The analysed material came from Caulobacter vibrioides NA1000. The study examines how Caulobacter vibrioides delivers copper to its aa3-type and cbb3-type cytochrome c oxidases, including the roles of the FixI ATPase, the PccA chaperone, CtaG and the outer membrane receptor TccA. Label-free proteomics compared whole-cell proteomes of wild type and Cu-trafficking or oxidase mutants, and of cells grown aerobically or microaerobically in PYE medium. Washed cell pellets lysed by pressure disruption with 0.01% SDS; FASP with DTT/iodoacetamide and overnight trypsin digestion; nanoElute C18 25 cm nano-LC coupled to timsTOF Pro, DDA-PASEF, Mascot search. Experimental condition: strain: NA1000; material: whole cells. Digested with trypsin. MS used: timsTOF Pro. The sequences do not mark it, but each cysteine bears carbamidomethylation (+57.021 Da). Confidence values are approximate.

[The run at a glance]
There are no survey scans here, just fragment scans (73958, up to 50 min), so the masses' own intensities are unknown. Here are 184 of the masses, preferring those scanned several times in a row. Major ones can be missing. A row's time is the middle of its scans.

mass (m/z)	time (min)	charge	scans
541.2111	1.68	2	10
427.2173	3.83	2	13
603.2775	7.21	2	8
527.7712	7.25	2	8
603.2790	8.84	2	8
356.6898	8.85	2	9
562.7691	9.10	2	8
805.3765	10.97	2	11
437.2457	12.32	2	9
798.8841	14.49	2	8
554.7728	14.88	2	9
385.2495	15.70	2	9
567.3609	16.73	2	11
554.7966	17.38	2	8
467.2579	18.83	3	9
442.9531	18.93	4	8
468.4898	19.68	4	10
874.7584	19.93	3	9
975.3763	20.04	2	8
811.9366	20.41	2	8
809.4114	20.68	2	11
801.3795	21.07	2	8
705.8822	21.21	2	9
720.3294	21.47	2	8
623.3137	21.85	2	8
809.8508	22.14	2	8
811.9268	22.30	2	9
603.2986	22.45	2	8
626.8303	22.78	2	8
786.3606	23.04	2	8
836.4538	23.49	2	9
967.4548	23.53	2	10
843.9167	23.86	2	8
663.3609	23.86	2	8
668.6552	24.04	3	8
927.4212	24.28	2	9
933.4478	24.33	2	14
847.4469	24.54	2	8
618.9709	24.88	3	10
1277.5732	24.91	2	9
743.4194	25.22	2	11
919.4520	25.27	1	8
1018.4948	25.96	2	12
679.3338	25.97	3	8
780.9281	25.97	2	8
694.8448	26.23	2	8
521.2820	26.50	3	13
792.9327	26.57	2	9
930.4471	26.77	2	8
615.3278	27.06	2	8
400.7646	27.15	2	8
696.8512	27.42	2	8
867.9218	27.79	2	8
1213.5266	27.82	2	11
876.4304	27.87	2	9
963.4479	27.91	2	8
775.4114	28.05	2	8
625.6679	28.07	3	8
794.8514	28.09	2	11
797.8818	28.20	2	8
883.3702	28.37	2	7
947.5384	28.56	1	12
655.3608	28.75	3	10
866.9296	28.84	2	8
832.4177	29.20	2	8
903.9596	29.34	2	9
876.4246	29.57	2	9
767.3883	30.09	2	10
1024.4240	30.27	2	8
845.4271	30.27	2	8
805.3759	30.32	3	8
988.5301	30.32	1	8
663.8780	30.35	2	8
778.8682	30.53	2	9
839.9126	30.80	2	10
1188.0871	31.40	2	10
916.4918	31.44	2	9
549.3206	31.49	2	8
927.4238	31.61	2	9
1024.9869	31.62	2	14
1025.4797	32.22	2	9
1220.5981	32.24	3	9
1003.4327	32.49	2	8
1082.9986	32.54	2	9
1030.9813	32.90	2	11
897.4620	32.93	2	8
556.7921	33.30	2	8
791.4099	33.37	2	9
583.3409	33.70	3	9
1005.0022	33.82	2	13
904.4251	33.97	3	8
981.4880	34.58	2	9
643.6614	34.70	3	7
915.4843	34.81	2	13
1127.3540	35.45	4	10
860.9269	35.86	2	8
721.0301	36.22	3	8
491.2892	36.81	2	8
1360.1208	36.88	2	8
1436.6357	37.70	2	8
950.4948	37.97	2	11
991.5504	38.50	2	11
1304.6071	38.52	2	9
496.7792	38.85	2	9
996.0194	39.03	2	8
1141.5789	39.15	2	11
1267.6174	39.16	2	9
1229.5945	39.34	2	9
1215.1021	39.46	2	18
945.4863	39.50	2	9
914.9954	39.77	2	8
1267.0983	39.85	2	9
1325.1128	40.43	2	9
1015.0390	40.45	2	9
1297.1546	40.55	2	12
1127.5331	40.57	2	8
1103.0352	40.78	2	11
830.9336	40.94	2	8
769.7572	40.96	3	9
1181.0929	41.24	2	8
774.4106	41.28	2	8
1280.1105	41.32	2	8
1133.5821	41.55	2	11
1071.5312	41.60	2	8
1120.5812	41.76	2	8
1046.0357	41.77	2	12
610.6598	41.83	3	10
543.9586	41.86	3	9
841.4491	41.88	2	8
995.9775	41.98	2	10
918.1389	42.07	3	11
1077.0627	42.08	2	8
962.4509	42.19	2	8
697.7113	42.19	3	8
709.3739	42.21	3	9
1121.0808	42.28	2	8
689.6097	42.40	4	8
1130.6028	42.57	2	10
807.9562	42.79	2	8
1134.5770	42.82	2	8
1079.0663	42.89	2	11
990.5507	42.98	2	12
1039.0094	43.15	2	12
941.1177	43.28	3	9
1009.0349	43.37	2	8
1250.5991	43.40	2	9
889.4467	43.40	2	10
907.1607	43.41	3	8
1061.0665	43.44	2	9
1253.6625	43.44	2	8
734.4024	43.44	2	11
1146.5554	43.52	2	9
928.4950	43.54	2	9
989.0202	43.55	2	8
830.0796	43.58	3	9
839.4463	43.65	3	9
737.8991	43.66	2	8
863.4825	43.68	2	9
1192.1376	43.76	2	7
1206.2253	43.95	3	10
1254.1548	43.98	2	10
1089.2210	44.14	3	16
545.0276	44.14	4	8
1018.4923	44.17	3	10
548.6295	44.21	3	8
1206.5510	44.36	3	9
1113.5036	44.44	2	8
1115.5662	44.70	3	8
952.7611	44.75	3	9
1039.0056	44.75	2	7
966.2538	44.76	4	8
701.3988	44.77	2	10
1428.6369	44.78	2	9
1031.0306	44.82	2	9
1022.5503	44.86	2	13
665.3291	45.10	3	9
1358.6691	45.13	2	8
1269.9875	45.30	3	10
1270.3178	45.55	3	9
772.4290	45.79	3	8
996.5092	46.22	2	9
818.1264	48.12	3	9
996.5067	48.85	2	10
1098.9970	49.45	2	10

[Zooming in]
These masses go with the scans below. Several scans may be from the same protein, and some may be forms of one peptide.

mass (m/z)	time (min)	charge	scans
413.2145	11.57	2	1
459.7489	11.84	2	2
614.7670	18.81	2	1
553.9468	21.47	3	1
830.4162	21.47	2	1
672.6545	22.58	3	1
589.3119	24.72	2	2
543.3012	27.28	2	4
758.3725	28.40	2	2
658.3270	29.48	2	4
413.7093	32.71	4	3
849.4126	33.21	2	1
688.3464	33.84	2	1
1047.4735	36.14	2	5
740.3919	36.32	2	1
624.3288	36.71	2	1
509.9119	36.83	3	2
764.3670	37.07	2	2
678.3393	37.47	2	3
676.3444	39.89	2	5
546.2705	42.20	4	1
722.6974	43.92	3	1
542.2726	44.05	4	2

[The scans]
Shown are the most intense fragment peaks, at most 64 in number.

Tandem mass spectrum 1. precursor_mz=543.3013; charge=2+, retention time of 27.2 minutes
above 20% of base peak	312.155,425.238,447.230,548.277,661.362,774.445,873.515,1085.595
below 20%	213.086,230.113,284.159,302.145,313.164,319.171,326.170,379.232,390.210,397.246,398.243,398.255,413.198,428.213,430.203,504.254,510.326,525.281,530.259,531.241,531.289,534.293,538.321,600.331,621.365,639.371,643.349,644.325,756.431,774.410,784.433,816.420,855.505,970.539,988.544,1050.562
What each peak is:
319.171,y3 +SGR
390.210,y4 +A
447.230,y5 +G
548.277,y6 +T
661.362,y7 +L
774.445,y8 +I
873.515,y9 +V
988.544,y10 +D
213.086,b2 +PD
312.155,b3 +V
425.238,b4 +I
538.321,b5 +L
639.371,b6 +T
302.145,y3-NH3
430.203,y5-NH3
643.349,y7-H2O
756.431,y8-H2O
855.505,y9-H2O
970.539,y10-H2O
621.365,b6-H2O
284.159,a3
397.246,a4
510.326,a5
534.293,prec-H2O++
1085.595,prec
230.113,TGA internal
Candidate: PDVILTGASGR
Match confidence: 0.99

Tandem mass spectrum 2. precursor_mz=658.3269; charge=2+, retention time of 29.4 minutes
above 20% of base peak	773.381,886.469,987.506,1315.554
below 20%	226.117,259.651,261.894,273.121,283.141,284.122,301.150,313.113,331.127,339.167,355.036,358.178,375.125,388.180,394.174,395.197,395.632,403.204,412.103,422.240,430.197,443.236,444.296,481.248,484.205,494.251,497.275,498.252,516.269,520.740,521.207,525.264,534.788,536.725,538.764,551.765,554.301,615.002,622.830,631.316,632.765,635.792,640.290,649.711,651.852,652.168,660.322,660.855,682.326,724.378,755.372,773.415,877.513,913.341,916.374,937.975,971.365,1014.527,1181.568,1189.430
What each peak is:
773.381,y7
886.469,y8 +I
987.506,y9 +T
494.251,y9++
430.197,b5
273.121,y2-NH3
554.301,y5-NH3
755.372,y7-H2O
534.788,y10-H2O++
525.264,b6-H2O
640.290,b7-H2O
Candidate: GDGVTIDSPAIDR
Match confidence: 0.90

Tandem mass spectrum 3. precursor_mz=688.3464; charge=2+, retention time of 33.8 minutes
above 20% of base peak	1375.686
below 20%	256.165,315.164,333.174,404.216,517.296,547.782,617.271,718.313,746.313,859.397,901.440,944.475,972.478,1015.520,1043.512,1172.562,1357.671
What each peak is:
333.174,y3 +EGK
404.216,y4 +A
972.478,b10
1043.512,b11 +A
1172.562,b12 +E
315.164,y3-H2O
1015.520,y10-H2O
1375.686,prec
Candidate: DGAVDGTVRTAEGK
Match confidence: 0.60

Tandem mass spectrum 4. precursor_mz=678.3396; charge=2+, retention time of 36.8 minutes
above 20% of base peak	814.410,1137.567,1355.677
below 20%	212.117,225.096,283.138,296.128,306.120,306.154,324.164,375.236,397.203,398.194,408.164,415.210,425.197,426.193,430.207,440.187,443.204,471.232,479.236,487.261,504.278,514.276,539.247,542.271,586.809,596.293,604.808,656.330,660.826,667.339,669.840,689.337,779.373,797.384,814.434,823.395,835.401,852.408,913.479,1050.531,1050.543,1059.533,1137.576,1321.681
What each peak is:
375.236,y3 +VTR
504.278,y4 +E
667.339,y5 +Y
814.410,y6 +F
913.479,y7 +V
1050.531,y8 +H
1137.567,y9 +S
604.808,y10++ +A
443.204,b4
542.271,b5 +V
689.337,b6 +F
852.408,b7 +Y
797.384,y6-NH3
596.293,y10-NH3++
425.197,b4-H2O
415.210,a4
514.276,a5
1355.677,prec
471.232,SHVF internal
539.247,VFYE internal
Candidate: FASHVFYEVTR
Match confidence: 0.99

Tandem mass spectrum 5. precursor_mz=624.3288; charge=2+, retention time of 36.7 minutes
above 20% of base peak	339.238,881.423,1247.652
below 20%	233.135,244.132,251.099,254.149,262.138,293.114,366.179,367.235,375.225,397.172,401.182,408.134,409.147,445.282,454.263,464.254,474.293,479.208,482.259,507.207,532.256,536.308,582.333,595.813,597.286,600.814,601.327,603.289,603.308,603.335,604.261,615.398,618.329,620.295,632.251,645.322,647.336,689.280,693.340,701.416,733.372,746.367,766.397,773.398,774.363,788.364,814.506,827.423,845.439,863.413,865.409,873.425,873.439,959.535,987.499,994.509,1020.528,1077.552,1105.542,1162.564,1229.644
What each peak is:
262.138,y2 +DK
375.225,y3 +I
474.293,y4 +V
603.335,y5 +E
766.397,y6 +Y
881.423,y7 +D
994.509,y8 +I
1077.552,y9 +T[Dehydrated]
595.813,y10++ +I
254.149,b3 +GIT[Dehydrated]
367.235,b4 +I
482.259,b5 +D
645.322,b6 +Y
774.363,b7 +E
873.439,b8 +V
244.132,y2-H2O
863.413,y7-H2O
464.254,b5-H2O
339.238,a4
454.263,a5
746.367,a7
845.439,a8
1247.652,prec
507.207,DYEV internal
Candidate: GIT[Dehydrated]IDYEVIDK
Match confidence: 0.90

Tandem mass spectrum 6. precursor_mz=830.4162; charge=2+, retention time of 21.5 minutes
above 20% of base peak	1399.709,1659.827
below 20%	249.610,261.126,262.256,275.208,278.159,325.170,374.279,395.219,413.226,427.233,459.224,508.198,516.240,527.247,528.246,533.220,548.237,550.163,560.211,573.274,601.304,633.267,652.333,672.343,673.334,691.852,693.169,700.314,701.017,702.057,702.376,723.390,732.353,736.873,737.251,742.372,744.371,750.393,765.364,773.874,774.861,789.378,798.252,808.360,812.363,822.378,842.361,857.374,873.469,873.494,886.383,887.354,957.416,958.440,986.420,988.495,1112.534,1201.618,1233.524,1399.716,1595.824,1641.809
What each peak is:
275.208,y2 +KK
374.279,y3 +V
873.469,y8
988.495,y9 +D
1201.618,y12 +GGV
601.304,y12++
1399.709,y14 +PT
773.874,y15++ +M[Oxidation]
261.126,b2 +IM[Oxidation]
459.224,b4 +PT
516.240,b5 +G
573.274,b6 +G
672.343,b7 +V
691.852,y14-NH3++
765.364,y15-NH3++
1659.827,prec
527.247,PTGGVD internal
Candidate: IM[Oxidation]PTGGVDPDEASVKK
Match confidence: 0.99

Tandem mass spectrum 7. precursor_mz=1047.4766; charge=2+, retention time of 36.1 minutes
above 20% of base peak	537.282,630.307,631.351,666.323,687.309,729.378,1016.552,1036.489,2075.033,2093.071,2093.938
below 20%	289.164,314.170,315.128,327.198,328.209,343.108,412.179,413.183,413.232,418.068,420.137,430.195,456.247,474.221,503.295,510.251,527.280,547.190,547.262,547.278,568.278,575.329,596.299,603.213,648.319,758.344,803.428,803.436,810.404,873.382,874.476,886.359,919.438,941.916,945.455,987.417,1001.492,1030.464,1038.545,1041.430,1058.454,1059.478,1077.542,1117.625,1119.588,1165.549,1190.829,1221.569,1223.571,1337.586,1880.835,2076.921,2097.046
What each peak is:
289.164,y2 +NR
537.282,y4 +FT
666.323,y5 +E
1036.489,y8 +PCI
1221.569,y11 +GGA
1880.835,y17
327.198,b3 +NVI
456.247,b4 +Q[Deamidated]
527.280,b5 +A
687.309,b6 +C
758.344,b7 +A
873.382,b8 +D
987.417,b10 +GG
1058.454,b11 +A
648.319,y5-H2O
510.251,b5-NH3
1041.430,b11-NH3
1030.464,a11
2093.938,prec
314.170,IQ[Deamidated]A internal
Candidate: NVIQ[Deamidated]ACADGGAPCIEFTNR
Match confidence: 0.85
Other contenders: N[Deamidated]VIQACADGGAPCIEFTNR, 0.15
The doubt is over which residue is modified.

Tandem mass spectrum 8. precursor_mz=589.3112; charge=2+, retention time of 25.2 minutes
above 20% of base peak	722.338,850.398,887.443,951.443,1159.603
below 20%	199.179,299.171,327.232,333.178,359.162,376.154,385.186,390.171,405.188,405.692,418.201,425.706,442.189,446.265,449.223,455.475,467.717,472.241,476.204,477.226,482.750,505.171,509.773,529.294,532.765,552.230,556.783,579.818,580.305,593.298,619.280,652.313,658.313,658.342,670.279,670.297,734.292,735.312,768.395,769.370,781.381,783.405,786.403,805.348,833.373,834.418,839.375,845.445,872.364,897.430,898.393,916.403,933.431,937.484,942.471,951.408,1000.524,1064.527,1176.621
What each peak is:
333.178,y3 +DAK
446.265,y4 +L
593.298,y5 +M[Oxidation]
722.338,y6 +E
850.398,y7 +Q
425.706,y7++
951.443,y8 +T
1064.527,y9 +I
532.765,y9++
845.445,b7
658.342,y6-CH4SO
786.403,y7-CH4SO
833.373,y7-NH3
887.443,y8-CH4SO
933.431,y8-H2O
467.717,y8-NH3++
942.471,b8-H2O
199.179,a2
580.305,prec-H2O++
376.154,M[Oxidation]LD internal
390.171,EM[Oxidation]L internal
472.241,ITQE internal
Candidate: LITQEM[Oxidation]LDAK
Match confidence: 0.99

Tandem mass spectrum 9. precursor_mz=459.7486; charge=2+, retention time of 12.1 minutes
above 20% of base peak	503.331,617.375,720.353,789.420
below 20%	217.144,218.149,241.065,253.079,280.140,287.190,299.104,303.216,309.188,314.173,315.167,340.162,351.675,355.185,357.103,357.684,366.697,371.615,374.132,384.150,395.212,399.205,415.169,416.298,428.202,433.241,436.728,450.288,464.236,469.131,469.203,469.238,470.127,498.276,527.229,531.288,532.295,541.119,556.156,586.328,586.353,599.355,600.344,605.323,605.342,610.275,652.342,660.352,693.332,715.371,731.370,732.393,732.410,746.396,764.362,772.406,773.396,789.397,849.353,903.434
What each peak is:
218.149,y2 +AK
433.241,y4 +TN
605.323,y6 +TA
720.353,y7 +D
314.173,b3 +VVD
315.167,y3-NH3
351.675,y7-H2O++
Candidate: VVDTATNAK
Match confidence: 0.98
Probably co-isolated: MGDNSIKR (2+), giving y2 303.216, y3 416.298, y4 503.331, y5 617.375, y7 789.420

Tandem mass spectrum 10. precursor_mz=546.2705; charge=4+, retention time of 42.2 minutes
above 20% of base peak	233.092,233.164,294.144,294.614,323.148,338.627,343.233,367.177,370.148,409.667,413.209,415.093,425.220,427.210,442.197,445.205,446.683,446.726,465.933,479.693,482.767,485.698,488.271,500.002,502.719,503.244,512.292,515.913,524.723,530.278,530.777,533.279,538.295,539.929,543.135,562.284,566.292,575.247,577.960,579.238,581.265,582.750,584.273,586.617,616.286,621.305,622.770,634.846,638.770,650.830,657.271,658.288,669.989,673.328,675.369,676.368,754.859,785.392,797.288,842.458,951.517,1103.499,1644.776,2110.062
What each peak is:
425.220,y3 +FMK
538.295,y4 +L
675.369,y5 +H
951.517,y7 +LY
500.002,y16++++
323.148,b4
409.667,b8++
502.719,b10++ +VS
1103.499,b11 +V
616.286,b12++ +Q
503.244,b14+++ +LY
1644.776,b15 +H
586.617,b16+++ +L
Candidate: AGGHM[Oxidation]NHPVSVQLYHLFMK
Match confidence: 0.90

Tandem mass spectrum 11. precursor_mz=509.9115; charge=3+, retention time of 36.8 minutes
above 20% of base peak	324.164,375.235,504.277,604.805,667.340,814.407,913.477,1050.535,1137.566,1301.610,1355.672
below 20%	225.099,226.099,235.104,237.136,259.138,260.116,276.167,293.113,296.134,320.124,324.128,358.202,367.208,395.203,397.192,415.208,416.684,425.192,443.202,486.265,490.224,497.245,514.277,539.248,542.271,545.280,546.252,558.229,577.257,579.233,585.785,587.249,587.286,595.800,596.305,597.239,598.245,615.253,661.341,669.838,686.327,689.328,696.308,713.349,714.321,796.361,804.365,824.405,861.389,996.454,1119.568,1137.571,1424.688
Against scan 4, this peptide measures about 172.05 Da heavier. Shared peaks include scan 4's y3, y4, y5, y6, y7, y8, y9 and y10++. Shifted by that mass: that scan's b4 to 615.253 (b6 here), b5 to 714.321 (b7 here), b6 to 861.389 (b8 here).
What each peak is:
276.167,y2 +TR
375.235,y3 +V
504.277,y4 +E
667.340,y5 +Y
814.407,y6 +F
913.477,y7 +V
1050.535,y8 +H
1137.571,y9 +S
604.805,y10++ +A
1355.672,y11 +F
320.124,b3 +GDF
615.253,b6 +ASH
714.321,b7 +V
861.389,b8 +F
259.138,y2-NH3
486.265,y4-H2O
595.800,y10-H2O++
597.239,b6-H2O
696.308,b7-H2O
686.327,a7
225.099,SH internal
237.136,HV internal
293.113,YE internal
296.134,ASH internal
324.164,SHV internal
395.203,ASHV internal
443.202,FASH internal
539.248,VFYE internal
596.305,y10-H2O++ M+1
Candidate: GDFASHVFYEVTR
Match confidence: 0.99

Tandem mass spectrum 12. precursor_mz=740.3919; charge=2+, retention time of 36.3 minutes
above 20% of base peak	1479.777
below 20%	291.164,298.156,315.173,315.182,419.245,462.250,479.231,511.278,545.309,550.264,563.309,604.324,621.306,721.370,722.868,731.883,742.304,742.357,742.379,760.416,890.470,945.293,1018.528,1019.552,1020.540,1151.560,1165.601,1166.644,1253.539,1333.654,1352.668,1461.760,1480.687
What each peak is:
291.164,y3 +GSK
479.231,y5 +GM
550.264,y6 +A
621.306,y7 +A
890.470,y10 +GIV
1018.528,y12 +GA
1165.601,y13 +F
315.182,b2 +KW
462.250,b3 +F
760.416,b7
1333.654,b14
298.156,b2-NH3
731.883,prec-NH3++
1479.777,prec
Candidate: KWFGAGIVAAGMGSK
Match confidence: 0.99

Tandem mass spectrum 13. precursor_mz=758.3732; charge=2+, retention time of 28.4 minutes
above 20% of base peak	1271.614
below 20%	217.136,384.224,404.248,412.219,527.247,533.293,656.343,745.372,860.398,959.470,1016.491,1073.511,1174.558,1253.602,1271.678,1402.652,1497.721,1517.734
What each peak is:
404.248,y4
533.293,y5 +E
745.372,y7 +PD
860.398,y8 +D
959.470,y9 +V
1016.491,y10 +G
1073.511,y11 +G
1174.558,y12 +T
1271.614,y13 +P
1402.652,y14 +M
656.343,b7
1253.602,y13-H2O
217.136,a2
412.219,PTGGV internal
527.247,PTGGVD internal
Candidate: IMPTGGVDPDEASVK
Match confidence: 0.99

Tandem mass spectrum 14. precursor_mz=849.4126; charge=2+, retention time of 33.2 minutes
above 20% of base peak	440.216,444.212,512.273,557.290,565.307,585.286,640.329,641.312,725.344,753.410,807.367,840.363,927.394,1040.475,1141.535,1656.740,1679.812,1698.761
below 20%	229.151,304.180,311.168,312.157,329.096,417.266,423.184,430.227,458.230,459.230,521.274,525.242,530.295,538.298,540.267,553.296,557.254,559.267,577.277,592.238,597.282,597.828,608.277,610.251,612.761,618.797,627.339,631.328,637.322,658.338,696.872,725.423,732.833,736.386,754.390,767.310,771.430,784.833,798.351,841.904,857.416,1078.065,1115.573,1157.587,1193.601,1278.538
What each peak is:
565.307,y5
725.344,y6 +C
840.363,y7 +D
927.394,y8 +S
1040.475,y9 +I
1141.535,y10 +T
444.212,b4
557.290,b5 +L
658.338,b6 +T
771.430,b7 +I
618.797,y11-H2O++
312.157,b3-H2O
540.267,b5-NH3
640.329,b6-H2O
641.312,b6-NH3
753.410,b7-H2O
754.390,b7-NH3
Candidate: VTENLTISDCYVAGR
Match confidence: 0.99

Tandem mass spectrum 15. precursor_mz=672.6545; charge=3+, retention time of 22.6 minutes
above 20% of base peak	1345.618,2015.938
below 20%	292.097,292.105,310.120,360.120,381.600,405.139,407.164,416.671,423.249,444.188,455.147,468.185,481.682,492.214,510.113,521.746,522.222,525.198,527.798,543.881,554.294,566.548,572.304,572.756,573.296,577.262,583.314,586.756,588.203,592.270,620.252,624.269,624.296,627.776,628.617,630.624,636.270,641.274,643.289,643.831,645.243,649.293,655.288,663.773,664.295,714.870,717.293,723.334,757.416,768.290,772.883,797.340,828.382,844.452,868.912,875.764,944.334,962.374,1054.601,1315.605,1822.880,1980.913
What each peak is:
572.304,y6
757.416,y8 +GK
844.452,y9 +S
1054.601,y11 +PI
527.798,y11++
714.870,y14++ +KDM
310.120,b3 +GHD
588.203,b5 +YD
962.374,b8 +KDM
481.682,b8++
586.756,b10++ +PI
554.294,y6-H2O
292.105,b3-H2O
407.164,b7-H2O++
868.912,b17-H2O++
2015.938,prec
522.222,DYDK internal
Candidate: GHDYDKDMPISGKPGVGDK
Match confidence: 0.90

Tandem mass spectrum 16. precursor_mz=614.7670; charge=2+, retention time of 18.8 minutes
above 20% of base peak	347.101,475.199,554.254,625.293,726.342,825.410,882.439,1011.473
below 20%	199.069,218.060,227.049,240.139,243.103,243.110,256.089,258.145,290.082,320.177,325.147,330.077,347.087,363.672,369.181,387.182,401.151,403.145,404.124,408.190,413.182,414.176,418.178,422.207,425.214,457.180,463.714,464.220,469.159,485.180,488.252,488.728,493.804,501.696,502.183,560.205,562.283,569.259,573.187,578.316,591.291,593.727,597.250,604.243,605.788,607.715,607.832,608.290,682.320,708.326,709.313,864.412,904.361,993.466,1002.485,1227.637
What each peak is:
425.214,y3 +YSR
554.254,y4 +E
625.293,y5 +A
726.342,y6 +T
363.672,y6++
825.410,y7 +V
882.439,y8 +G
1011.473,y9 +E
218.060,b2 +GC
347.101,b3 +E
404.124,b4 +G
604.243,b6 +VT
408.190,y3-NH3
708.326,y6-H2O
709.313,y6-NH3
864.412,y8-H2O
993.466,y9-H2O
485.180,b5-H2O
258.145,GVT internal
290.082,CE internal
Candidate: GCEGVTAEYSR
Match confidence: 0.99

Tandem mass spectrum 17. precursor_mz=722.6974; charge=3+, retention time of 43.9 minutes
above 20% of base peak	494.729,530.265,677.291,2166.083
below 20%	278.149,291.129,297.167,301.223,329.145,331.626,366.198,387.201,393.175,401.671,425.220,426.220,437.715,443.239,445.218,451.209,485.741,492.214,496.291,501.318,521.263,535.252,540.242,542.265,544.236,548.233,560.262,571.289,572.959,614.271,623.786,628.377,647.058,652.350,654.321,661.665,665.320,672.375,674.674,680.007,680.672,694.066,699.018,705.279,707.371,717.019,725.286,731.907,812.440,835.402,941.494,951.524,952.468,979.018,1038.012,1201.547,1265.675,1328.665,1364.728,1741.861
Relative to scan 10, the neutral mass is about 15.98 Da lighter. Recurring here: scan 10's y3 and y7. Moved by the same mass, divided by the ion's charge: that scan's b8++ to 401.671, b10++ to 494.729.
What each peak is:
278.149,y2 +MK
425.220,y3 +F
951.524,y7
1265.675,y10 +SVQ
1364.728,y11 +V
680.007,y17+++
699.018,y18+++ +G
705.279,b7
401.671,b8++ +P
451.209,b9++ +V
494.729,b10++ +S
1328.665,b13 +VQL
1741.861,b16 +YHL
535.252,b11-H2O++
677.291,a7
717.019,prec-NH3+++
2166.083,prec
Candidate: AGGHMNHPVSVQLYHLFMK
Match confidence: 0.90

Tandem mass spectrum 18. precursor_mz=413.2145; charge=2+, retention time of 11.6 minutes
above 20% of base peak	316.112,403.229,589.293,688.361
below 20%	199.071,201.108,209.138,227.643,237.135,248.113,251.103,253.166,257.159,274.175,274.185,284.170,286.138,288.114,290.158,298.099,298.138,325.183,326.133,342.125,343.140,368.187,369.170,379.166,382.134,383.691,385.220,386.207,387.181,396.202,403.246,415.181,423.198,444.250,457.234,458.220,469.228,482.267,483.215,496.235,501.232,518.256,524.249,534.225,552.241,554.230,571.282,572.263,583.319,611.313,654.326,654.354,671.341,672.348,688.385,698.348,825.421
What each peak is:
274.185,y2 +VR
403.229,y3 +E
518.256,y4 +D
589.293,y5 +A
688.361,y6 +V
237.135,b2 +HV
423.198,b4 +AD
552.241,b5 +E
257.159,y2-NH3
385.220,y3-H2O
386.207,y3-NH3
501.232,y4-NH3
571.282,y5-H2O
572.263,y5-NH3
290.158,b3-H2O
534.225,b5-H2O
209.138,a2
524.249,a5
825.421,prec
286.138,VAD internal
316.112,ADE internal
415.181,VADE internal
Candidate: HVADEVR
Match confidence: 0.99

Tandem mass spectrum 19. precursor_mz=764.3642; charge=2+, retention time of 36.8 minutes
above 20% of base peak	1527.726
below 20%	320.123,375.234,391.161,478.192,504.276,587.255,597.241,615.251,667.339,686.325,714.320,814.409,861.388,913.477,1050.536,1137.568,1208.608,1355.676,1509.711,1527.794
The same neutral mass as scan 11, in a different charge state and at about the same time. The peaks in common include that scan's y3, y4, y5, y6, y7, y8, y9 and y11.
What each peak is:
375.234,y3 +VTR
504.276,y4 +E
667.339,y5 +Y
814.409,y6 +F
913.477,y7 +V
1050.536,y8 +H
1137.568,y9 +S
1208.608,y10 +A
1355.676,y11 +F
320.123,b3 +GDF
391.161,b4 +A
478.192,b5 +S
615.251,b6 +H
714.320,b7 +V
861.388,b8 +F
597.241,b6-H2O
587.255,a6
686.325,a7
1527.726,prec
Candidate: GDFASHVFYEVTR
Match confidence: 0.99

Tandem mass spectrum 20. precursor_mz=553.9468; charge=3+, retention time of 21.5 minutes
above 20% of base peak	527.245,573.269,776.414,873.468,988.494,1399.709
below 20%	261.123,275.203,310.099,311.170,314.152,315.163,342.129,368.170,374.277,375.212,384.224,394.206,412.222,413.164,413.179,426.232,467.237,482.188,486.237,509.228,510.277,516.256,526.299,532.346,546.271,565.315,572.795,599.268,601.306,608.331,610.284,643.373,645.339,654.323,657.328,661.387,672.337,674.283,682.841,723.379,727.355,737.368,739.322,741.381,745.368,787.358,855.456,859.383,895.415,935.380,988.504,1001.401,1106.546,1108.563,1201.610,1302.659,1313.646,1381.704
Same neutral mass as scan 6, at another charge and at about the same time. Recurring here: scan 6's b7, y2, y3, y8, y9, y12, y12++ and y14.
What each peak is:
275.203,y2 +KK
374.277,y3 +V
532.346,y5 +AS
661.387,y6 +E
776.414,y7 +D
873.468,y8 +P
988.494,y9 +D
572.795,y11++ +GV
1201.610,y12 +G
601.306,y12++
1302.659,y13 +T
1399.709,y14 +P
467.237,y14+++
261.123,b2 +IM[Oxidation]
516.256,b5 +PTG
573.269,b6 +G
672.337,b7 +V
787.358,b8 +D
643.373,y6-H2O
855.456,y8-H2O
486.237,y9-NH3++
1381.704,y14-H2O
654.323,b7-H2O
342.129,PDE internal
412.222,PTGGV internal
413.164,PDEA internal
527.245,PTGGVD internal
599.268,PDEASV internal
Candidate: IM[Oxidation]PTGGVDPDEASVKK
Match confidence: 0.99

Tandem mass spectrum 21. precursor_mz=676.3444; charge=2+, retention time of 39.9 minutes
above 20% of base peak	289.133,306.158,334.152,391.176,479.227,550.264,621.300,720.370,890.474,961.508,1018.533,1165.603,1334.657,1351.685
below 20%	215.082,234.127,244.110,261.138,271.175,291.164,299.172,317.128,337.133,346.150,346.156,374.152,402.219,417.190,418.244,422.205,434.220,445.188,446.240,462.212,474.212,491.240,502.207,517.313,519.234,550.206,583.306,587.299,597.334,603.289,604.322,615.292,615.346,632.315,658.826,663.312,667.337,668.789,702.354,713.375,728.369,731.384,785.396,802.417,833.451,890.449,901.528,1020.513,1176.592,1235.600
Against scan 12, this peptide measures about 128.10 Da lighter. Shared peaks include that scan's y3, y5, y6, y7, y10, y12 and y13. Moved by the same mass: that scan's b3 to 334.152 (b2 here), b7 to 632.315 (b6 here).
What each peak is:
291.164,y3 +GSK
422.205,y4 +M
479.227,y5 +G
550.264,y6 +A
621.300,y7 +A
720.370,y8 +V
833.451,y9 +I
890.474,y10 +G
961.508,y11 +A
1018.533,y12 +G
1165.603,y13 +F
583.306,y13++
334.152,b2 +WF
391.176,b3 +G
462.212,b4 +A
519.234,b5 +G
632.315,b6 +I
731.384,b7 +V
802.417,b8 +A
603.289,y7-H2O
702.354,y8-H2O
713.375,b7-H2O
306.158,a2
434.220,a4
491.240,a5
604.322,a6
667.337,prec-H2O++
1351.685,prec
299.172,GAGI internal
317.128,AGMG internal
Candidate: WFGAGIVAAGMGSK
Match confidence: 0.99

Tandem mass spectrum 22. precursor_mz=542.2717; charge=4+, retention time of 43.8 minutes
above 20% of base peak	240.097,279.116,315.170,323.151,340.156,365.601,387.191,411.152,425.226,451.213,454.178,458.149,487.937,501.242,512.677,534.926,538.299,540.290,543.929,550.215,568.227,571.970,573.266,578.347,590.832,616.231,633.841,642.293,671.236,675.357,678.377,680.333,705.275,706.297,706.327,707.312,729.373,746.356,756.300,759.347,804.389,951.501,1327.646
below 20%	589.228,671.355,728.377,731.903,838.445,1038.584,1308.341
Same neutral mass as scan 17, in a different charge state and at about the same time. Recurring here: that scan's b7, b9++ and y3.
What each peak is:
425.226,y3 +FMK
538.299,y4 +L
675.357,y5 +H
951.501,y7 +LY
540.290,y8++ +Q
487.937,y12+++
323.151,b4
454.178,b5 +M
568.227,b6 +N
705.275,b7 +H
451.213,b9++ +PV
746.356,b14++
550.215,b6-H2O
Candidate: AGGHMNHPVSVQLYHLFMK
Match confidence: 0.99

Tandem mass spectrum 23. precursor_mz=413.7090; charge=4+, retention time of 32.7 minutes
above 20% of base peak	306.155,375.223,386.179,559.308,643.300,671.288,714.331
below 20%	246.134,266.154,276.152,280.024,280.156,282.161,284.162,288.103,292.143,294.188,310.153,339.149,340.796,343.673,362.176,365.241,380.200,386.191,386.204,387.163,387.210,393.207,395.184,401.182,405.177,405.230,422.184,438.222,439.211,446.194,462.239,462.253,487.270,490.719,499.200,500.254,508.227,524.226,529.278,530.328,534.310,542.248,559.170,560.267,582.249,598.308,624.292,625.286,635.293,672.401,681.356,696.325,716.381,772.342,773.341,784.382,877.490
What each peak is:
276.152,y2 +EK
375.223,y3 +V
462.253,y4 +S
559.308,y5 +P
280.156,y5++
672.401,y6 +L
405.230,y7++ +H
598.308,y10++ +WAE
310.153,b3 +ATH
643.300,b5 +FW
714.331,b6 +A
490.719,b8++ +EH
292.143,b3-H2O
439.211,b4-H2O
625.286,b5-H2O
696.325,b6-H2O
282.161,a3
284.162,PSV internal
386.179,THF internal
387.163,WAE internal
524.226,WAEH internal
542.248,HFWA internal
Candidate: ATHFWAEHLPSVEK
Match confidence: 0.99

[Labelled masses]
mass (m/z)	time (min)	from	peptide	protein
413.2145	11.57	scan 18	HVADEVR	Methionine synthase (A0A0H3CBH9)
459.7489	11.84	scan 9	VVDTATNAK	Outer membrane lipoprotein Blc (A0A0H3CCL7)
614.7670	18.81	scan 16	GCEGVTAEYSR	Outer membrane lipoprotein Blc (A0A0H3CCL7)
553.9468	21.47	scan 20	IM[Oxidation]PTGGVDPDEASVKK	4-hydroxy-2-oxoglutarate aldolase/2-dehydro-3-deoxyphosphogluconate aldolase (A0A0H3C6Y5)
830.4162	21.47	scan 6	IM[Oxidation]PTGGVDPDEASVKK	4-hydroxy-2-oxoglutarate aldolase/2-dehydro-3-deoxyphosphogluconate aldolase (A0A0H3C6Y5)
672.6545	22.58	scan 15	GHDYDKDMPISGKPGVGDK	Endopygalactorunase (A0A0H3C448)
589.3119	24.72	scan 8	LITQEM[Oxidation]LDAK	4-hydroxy-2-oxoglutarate aldolase/2-dehydro-3-deoxyphosphogluconate aldolase (A0A0H3C6Y5)
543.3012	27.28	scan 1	PDVILTGASGR	Alpha/beta hydrolase family protein (A0A0H3C8L2)
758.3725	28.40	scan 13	IMPTGGVDPDEASVK	4-hydroxy-2-oxoglutarate aldolase/2-dehydro-3-deoxyphosphogluconate aldolase (A0A0H3C6Y5)
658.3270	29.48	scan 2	GDGVTIDSPAIDR	Endopygalactorunase (A0A0H3C448)
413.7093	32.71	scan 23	ATHFWAEHLPSVEK	Alpha/beta hydrolase family protein (A0A0H3C8L2)
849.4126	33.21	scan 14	VTENLTISDCYVAGR	Endopygalactorunase (A0A0H3C448)
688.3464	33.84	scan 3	DGAVDGTVRTAEGK (uncertain)	a variant or close relative of Outer membrane lipoprotein Blc (A0A0H3CCL7), if the peptide is right
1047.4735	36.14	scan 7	NVIQ[Deamidated]ACADGGAPCIEFTNR (site uncertain)	4-hydroxy-2-oxoglutarate aldolase/2-dehydro-3-deoxyphosphogluconate aldolase (A0A0H3C6Y5)
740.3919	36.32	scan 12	KWFGAGIVAAGMGSK	4-hydroxy-2-oxoglutarate aldolase/2-dehydro-3-deoxyphosphogluconate aldolase (A0A0H3C6Y5)
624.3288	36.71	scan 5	GIT[Dehydrated]IDYEVIDK	Alpha/beta hydrolase family protein (A0A0H3C8L2)
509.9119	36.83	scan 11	GDFASHVFYEVTR	4-hydroxy-2-oxoglutarate aldolase/2-dehydro-3-deoxyphosphogluconate aldolase (A0A0H3C6Y5)
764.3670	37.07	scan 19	GDFASHVFYEVTR	4-hydroxy-2-oxoglutarate aldolase/2-dehydro-3-deoxyphosphogluconate aldolase (A0A0H3C6Y5)
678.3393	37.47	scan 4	FASHVFYEVTR	4-hydroxy-2-oxoglutarate aldolase/2-dehydro-3-deoxyphosphogluconate aldolase (A0A0H3C6Y5)
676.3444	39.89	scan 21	WFGAGIVAAGMGSK	4-hydroxy-2-oxoglutarate aldolase/2-dehydro-3-deoxyphosphogluconate aldolase (A0A0H3C6Y5)
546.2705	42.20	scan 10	AGGHM[Oxidation]NHPVSVQLYHLFMK	Alpha/beta hydrolase family protein (A0A0H3C8L2)
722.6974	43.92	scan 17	AGGHMNHPVSVQLYHLFMK	Alpha/beta hydrolase family protein (A0A0H3C8L2)
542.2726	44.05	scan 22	AGGHMNHPVSVQLYHLFMK	Alpha/beta hydrolase family protein (A0A0H3C8L2)

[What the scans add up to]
- Scans 1, 5, 10, 17, 22 and 23: 4 peptides of Alpha/beta hydrolase family protein (CCNA_01943, A0A0H3C8L2). These scans cover residues 2-12, 37-55 and 177-201 of its 216 residues.
- Scans 2, 14 and 15: 3 peptides of Endopygalactorunase (CCNA_00608, A0A0H3C448). These scans cover residues 45-57, 163-181 and 264-278 of its 527 residues.
- Scans 4, 6, 7, 8, 11, 12, 13, 19, 20 and 21: 8 peptides of 4-hydroxy-2-oxoglutarate aldolase/2-dehydro-3-deoxyphosphogluconate aldolase (CCNA_01562, A0A0H3C6Y5). These scans cover residues 31-62 and 162-201 of its 224 residues.
- Scans 9 and 16: 2 peptides of Outer membrane lipoprotein Blc (CCNA_03592, A0A0H3CCL7). These scans cover residues 60-70 and 100-108 of its 181 residues. Scan 3 may belong here too.